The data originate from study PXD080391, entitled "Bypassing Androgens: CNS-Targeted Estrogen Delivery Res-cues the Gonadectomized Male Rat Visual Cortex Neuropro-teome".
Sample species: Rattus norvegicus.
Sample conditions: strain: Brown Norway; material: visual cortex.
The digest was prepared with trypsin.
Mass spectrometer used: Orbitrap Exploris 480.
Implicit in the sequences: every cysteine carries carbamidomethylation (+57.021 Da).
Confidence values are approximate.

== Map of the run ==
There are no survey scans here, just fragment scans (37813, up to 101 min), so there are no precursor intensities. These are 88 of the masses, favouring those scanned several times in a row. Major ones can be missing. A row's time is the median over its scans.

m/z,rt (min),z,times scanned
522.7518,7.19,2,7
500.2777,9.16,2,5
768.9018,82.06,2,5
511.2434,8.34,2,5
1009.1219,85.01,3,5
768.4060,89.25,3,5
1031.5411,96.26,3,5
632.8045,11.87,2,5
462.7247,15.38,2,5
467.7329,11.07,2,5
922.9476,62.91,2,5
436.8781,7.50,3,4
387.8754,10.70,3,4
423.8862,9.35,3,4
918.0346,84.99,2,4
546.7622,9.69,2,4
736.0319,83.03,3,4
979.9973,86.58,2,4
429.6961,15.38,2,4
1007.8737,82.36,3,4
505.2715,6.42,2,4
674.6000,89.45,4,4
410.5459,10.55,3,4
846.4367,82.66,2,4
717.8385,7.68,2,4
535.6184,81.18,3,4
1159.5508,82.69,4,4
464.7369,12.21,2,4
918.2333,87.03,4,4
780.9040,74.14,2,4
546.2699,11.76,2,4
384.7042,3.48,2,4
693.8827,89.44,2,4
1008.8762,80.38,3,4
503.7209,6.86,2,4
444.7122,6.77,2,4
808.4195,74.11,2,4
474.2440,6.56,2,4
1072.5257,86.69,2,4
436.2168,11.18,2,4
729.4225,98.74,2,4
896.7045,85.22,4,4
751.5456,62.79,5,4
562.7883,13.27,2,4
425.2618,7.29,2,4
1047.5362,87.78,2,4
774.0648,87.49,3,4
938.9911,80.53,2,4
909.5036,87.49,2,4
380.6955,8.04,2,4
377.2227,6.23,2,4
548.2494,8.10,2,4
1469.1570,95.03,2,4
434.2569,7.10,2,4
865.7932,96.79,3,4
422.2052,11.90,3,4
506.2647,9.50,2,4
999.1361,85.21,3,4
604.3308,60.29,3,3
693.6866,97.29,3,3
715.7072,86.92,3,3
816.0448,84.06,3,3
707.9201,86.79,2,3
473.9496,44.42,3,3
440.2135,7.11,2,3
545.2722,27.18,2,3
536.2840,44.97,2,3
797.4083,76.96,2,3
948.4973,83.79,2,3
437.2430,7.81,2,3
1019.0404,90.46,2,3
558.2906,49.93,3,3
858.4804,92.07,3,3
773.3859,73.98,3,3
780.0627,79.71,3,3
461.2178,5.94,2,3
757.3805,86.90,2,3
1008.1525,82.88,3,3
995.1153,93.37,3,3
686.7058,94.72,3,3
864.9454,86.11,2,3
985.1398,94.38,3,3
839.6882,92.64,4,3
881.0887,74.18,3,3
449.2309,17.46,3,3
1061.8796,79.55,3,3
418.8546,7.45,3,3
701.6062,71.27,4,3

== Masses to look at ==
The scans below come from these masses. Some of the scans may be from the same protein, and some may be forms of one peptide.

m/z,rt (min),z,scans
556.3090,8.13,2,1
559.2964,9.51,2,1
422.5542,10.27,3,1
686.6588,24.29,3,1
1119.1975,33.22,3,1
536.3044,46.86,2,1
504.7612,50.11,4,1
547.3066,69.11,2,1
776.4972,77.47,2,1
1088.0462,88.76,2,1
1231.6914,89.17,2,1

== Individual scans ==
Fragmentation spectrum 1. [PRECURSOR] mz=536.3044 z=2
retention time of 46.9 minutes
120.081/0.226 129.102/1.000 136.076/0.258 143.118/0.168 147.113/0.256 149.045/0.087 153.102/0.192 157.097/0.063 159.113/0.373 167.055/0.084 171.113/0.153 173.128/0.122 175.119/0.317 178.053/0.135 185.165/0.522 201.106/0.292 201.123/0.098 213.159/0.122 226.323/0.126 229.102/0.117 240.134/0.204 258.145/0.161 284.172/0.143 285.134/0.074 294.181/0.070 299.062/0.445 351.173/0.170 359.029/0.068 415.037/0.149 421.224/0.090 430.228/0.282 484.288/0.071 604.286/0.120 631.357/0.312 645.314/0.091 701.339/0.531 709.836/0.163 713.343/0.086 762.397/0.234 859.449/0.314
Fragment ions: 129.10 = y1-H2O+; 185.17 = a2+; 859.45 = y7+; 631.36 = y5+; 430.23 = y7++; 147.11 = y1+; 762.40 = y6+; 120.08 = imm. F; 284.17 = y2+; 213.16 = b2+; 421.22 = y7-H2O++; 713.34 = internal PMTVFH
Rank 1: LVPMTVFHK (99%)

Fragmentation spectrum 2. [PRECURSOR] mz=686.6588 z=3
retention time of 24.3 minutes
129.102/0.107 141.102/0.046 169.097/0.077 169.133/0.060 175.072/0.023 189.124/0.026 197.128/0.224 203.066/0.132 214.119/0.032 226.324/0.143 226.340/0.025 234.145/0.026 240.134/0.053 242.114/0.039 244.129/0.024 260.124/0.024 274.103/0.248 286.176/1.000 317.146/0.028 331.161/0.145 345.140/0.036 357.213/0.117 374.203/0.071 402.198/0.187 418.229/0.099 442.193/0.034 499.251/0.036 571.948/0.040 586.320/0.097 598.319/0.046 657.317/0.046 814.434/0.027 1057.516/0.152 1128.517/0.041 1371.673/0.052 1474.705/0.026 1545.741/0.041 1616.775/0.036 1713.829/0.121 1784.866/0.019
Fragment ions: 274.10 = b3+; 1057.52 = y11+; 331.16 = internal DSK; 203.07 = b2+; 1713.83 = y18+; 129.10 = y1-H2O+; 418.23 = y4+; 586.32 = y6+; 240.13 = internal AAP; 1545.74 = y16+; 1616.78 = y17+; 345.14 = b4+; 442.19 = b5+; 317.15 = a4+; 1474.71 = y15+; 234.15 = y2+; 175.07 = a2+; 1784.87 = y19+
Rank 1: SDAAPAASDSKPSSAEPAPSSK (90%)

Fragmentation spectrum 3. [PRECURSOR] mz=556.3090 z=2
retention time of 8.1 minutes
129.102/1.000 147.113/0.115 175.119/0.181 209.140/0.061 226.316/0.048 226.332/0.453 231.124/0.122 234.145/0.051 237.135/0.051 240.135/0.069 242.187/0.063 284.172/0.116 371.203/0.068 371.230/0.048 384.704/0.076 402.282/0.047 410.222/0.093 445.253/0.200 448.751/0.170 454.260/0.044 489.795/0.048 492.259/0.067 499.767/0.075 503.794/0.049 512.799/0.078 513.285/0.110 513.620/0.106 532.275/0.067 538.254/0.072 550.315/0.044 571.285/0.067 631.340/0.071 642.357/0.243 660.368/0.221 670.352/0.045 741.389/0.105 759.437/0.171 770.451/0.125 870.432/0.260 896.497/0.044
Fragment ions: 129.10 = y1-H2O+; 870.43 = y8+; 147.11 = y1+; 741.39 = y7+; 499.77 = y9++; 371.20 = y3+; 571.29 = y5+; 242.19 = b2+; 234.15 = y2+; 371.23 = b3+; 670.35 = y6+
Rank 1: LKEAVAEHSK (99%)

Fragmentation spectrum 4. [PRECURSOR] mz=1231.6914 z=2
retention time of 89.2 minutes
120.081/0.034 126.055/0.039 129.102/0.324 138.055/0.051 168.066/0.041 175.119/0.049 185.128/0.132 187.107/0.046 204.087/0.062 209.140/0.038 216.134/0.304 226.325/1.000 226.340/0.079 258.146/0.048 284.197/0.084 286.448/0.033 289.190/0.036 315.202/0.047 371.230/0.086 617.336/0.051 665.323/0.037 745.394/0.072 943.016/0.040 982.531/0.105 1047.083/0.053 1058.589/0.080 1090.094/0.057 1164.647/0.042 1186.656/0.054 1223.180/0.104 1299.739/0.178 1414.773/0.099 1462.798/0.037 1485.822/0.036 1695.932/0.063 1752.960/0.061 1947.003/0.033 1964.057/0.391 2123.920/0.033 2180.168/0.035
Fragment ions: 1964.06 = y19+; 216.13 = internal SK; 1299.74 = y12+; 185.13 = b2+; 982.53 = y19++; 1223.18 = parent-NH3++; 1414.77 = y13+; 371.23 = b4+; 284.20 = b3+; 1058.59 = y10+; 745.39 = y7+; 1695.93 = y16+; 1752.96 = y17+; 1090.09 = y21++; 1186.66 = y11+; 617.34 = y6+; 175.12 = y1+; 258.15 = internal AVS; 315.20 = internal VSK; 187.11 = internal VS
Rank 1: IAVSKPNGPLADLQSLLQSGAQVR (99%)

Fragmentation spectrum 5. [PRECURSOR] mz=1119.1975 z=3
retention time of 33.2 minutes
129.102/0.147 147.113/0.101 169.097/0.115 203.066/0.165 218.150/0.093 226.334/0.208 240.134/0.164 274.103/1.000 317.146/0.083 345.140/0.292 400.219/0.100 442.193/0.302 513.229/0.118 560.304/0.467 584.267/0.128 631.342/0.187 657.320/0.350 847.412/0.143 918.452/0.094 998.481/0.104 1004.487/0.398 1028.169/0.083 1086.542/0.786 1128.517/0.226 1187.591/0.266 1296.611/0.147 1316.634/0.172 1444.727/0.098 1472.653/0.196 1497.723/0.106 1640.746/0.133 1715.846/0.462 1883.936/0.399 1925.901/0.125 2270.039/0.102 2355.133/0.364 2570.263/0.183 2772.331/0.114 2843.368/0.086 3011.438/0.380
Compared with scan 2, the neutral mass is about 1297.62 Da heavier. Recurring here: scan 2's b2+, b3+, b4+ and b5+. Shifted by that mass: that scan's y4+ to 1715.85 (y18+ here), y6+ to 1883.94 (y20+ here), y11+ to 2355.13 (y25+ here), y15+ to 2772.33 (y29+ here), y16+ to 2843.37 (y30+ here).
Fragment ions: 274.10 = b3+; 1086.54 = y12+; 560.30 = y6+; 1715.85 = y18+; 1883.94 = y20+; 3011.44 = y32+; 2355.13 = y25+; 442.19 = b5+; 345.14 = b4+; 1187.59 = y13+; 1472.65 = b16+; 631.34 = y7+; 2570.26 = y27+; 1316.63 = y14+; 203.07 = b2+; 240.13 = internal AAP; 129.10 = y1-H2O+; 847.41 = y9+; 1640.75 = b18+; 584.27 = b7+; 513.23 = b6+; 169.10 = internal AP; 2772.33 = y29+; 1497.72 = y32-NH3++; 998.48 = y21-NH3++; 2270.04 = b24+; 147.11 = y1+; 400.22 = internal SKPS; 1444.73 = y15+; 918.45 = y10+; 218.15 = y2+; 2843.37 = y30+; 317.15 = a4+; 1028.17 = y33+++
Rank 1: SDAAPAASDSKPSSAEPAPSSKETPAASEAPSSAAK (99%)

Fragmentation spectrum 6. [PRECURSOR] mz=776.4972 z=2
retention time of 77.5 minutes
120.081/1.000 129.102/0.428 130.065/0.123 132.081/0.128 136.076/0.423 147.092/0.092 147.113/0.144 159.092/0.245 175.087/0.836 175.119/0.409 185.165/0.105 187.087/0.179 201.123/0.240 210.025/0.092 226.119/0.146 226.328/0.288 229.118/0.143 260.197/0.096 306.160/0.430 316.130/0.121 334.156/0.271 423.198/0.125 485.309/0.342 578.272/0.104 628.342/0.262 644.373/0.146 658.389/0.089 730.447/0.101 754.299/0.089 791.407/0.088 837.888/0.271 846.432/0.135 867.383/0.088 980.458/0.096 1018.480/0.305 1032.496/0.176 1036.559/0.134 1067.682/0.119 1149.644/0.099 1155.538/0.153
Fragment ions: 129.10 = y1-H2O+; 485.31 = y4+; 147.11 = y1+; 1067.68 = b10+; 260.20 = y2+
Rank 1: KSLTLLQAVLPQIK (60%) / something else (40%)

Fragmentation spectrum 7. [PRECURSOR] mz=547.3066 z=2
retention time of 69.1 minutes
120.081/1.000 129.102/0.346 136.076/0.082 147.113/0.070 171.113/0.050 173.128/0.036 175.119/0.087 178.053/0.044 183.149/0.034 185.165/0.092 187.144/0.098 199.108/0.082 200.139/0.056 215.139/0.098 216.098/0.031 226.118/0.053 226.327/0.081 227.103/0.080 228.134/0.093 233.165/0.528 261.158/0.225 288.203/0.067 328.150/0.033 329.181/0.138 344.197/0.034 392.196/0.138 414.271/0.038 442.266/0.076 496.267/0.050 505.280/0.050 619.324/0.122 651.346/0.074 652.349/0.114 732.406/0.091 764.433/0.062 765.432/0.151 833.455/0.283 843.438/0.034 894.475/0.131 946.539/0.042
Fragment ions: 120.08 = imm. F; 233.17 = a2+; 129.10 = y1-H2O+; 833.46 = b7+; 261.16 = b2+; 392.20 = y3+; 329.18 = internal TLN; 619.32 = y5+; 187.14 = internal LT-CO; 215.14 = internal LT; 228.13 = internal LN; 732.41 = y6+; 442.27 = internal LTLN; 147.11 = y1+; 200.14 = internal LN-CO; 505.28 = y4+; 946.54 = y8+; 344.20 = b3-H2O+
Rank 1: FLTLNIMNK (99%)

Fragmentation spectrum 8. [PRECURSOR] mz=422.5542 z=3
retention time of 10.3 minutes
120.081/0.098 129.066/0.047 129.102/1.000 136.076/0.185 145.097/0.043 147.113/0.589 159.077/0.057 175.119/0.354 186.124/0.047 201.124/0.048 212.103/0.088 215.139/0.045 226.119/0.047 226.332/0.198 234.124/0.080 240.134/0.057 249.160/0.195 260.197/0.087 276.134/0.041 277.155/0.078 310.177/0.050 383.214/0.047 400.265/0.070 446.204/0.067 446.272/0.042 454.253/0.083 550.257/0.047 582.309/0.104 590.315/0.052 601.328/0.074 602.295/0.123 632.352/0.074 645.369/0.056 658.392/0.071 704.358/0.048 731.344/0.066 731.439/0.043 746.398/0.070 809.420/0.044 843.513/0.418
Fragment ions: 129.10 = y1-H2O+; 147.11 = y1+; 136.08 = imm. Y; 446.20 = b4-NH3+; 590.32 = y5+; 201.12 = y2-NH3+; 704.36 = y6+; 186.12 = b2+
Rank 1: KGYNVNDEKAK (90%)

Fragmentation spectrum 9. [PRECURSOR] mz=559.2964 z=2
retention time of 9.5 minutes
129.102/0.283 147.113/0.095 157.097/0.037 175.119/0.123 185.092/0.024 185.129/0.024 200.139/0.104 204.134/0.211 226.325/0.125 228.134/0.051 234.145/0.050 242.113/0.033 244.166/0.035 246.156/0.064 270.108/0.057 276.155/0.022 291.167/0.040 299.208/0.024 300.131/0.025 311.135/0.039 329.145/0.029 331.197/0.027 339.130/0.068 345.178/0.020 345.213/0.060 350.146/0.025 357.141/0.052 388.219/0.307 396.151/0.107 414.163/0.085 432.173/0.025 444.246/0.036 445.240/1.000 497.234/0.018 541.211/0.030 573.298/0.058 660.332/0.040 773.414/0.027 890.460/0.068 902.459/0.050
Fragment ions: 129.10 = y1-H2O+; 147.11 = y1+; 573.30 = y6+; 902.46 = y9+; 660.33 = y7+; 773.41 = y8+; 345.18 = b3+
Rank 1: SKELSPGSGQK (90%)

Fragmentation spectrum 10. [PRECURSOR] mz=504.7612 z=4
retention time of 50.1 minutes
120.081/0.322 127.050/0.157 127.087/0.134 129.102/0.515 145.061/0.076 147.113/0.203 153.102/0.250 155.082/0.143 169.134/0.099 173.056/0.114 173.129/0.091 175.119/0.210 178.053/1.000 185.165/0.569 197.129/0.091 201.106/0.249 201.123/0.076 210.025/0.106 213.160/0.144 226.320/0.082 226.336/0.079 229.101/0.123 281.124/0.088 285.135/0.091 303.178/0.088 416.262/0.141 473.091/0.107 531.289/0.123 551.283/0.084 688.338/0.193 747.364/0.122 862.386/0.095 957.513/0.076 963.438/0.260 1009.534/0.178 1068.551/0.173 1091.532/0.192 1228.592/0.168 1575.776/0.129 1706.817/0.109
Against scan 1, the neutral mass is about 944.42 Da heavier. The peaks in common include that scan's b2+. Moved by the same mass: scan 1's y1+ to 1091.53 (y9+ here), y2+ to 1228.59 (y10+ here), y5+ to 1575.78 (y13+ here), y6+ to 1706.82 (y14+ here).
Fragment ions: 185.17 = a2+; 120.08 = imm. F; 963.44 = y8+; 175.12 = y1+; 688.34 = y11++; 1091.53 = y9+; 1228.59 = y10+; 213.16 = b2+; 416.26 = y3+; 1575.78 = y13+; 531.29 = y4+; 747.36 = y6+; 1706.82 = y14+; 862.39 = y7+; 303.18 = y2+
Rank 1: LVPMTVFHKTDSEDLQR (99%)

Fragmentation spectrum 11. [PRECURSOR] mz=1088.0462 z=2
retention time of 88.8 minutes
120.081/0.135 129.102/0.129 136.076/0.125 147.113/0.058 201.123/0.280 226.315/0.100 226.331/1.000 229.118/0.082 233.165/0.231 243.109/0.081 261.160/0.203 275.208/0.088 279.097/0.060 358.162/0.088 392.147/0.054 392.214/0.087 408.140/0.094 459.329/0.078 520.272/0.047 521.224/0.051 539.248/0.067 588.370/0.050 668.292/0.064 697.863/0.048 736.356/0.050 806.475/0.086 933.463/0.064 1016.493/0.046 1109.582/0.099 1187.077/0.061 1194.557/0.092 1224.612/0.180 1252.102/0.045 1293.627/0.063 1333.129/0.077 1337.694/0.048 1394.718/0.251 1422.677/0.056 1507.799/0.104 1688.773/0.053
Fragment ions: 201.12 = internal LD-CO; 1394.72 = y13+; 233.17 = a2+; 261.16 = b2+; 1224.61 = y11+; 120.08 = imm. F; 129.10 = y1-H2O+; 136.08 = imm. Y; 1507.80 = y14+; 1109.58 = y10+; 408.14 = internal YDE; 275.21 = y2+; 358.16 = internal DEL; 806.48 = y7+; 229.12 = internal LD; 459.33 = y4+; 539.25 = b4+; 933.46 = b8-H2O+; 668.29 = b5+; 279.10 = internal YD; 147.11 = y1+; 521.22 = internal LYDE; 588.37 = y5+; 1337.69 = y12+; 697.86 = y13++
Rank 1: FLYDELGLDSTDAFEALKK (99%)

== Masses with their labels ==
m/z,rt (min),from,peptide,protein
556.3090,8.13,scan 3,LKEAVAEHSK,Prepl
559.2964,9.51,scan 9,SKELSPGSGQK,Arhgap44
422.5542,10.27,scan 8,KGYNVNDEKAK,Basp1
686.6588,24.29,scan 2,SDAAPAASDSKPSSAEPAPSSK,a variant or close relative of Basp1
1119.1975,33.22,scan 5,SDAAPAASDSKPSSAEPAPSSKETPAASEAPSSAAK,a variant or close relative of Basp1
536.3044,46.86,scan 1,LVPMTVFHK,Prepl
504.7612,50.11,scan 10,LVPMTVFHKTDSEDLQR,Prepl
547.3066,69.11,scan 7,FLTLNIMNK,Prepl
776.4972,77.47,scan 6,KSLTLLQAVLPQIK (uncertain),"Arhgap44, if the peptide is right"
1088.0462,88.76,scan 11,FLYDELGLDSTDAFEALKK,Prepl
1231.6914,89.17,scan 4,IAVSKPNGPLADLQSLLQSGAQVR,Pld3

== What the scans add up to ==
- Scans 1, 3, 7, 10 and 11: 5 peptides of Prolyl endopeptidase-like (Prepl, Q5HZA6). These scans cover residues 263-271, 454-470, 659-668 and 704-722 of its 726 residues.
- Scans 2, 5 and 8: 3 peptides of Brain acid soluble protein 1 (Basp1, Q05175) or of its close relatives.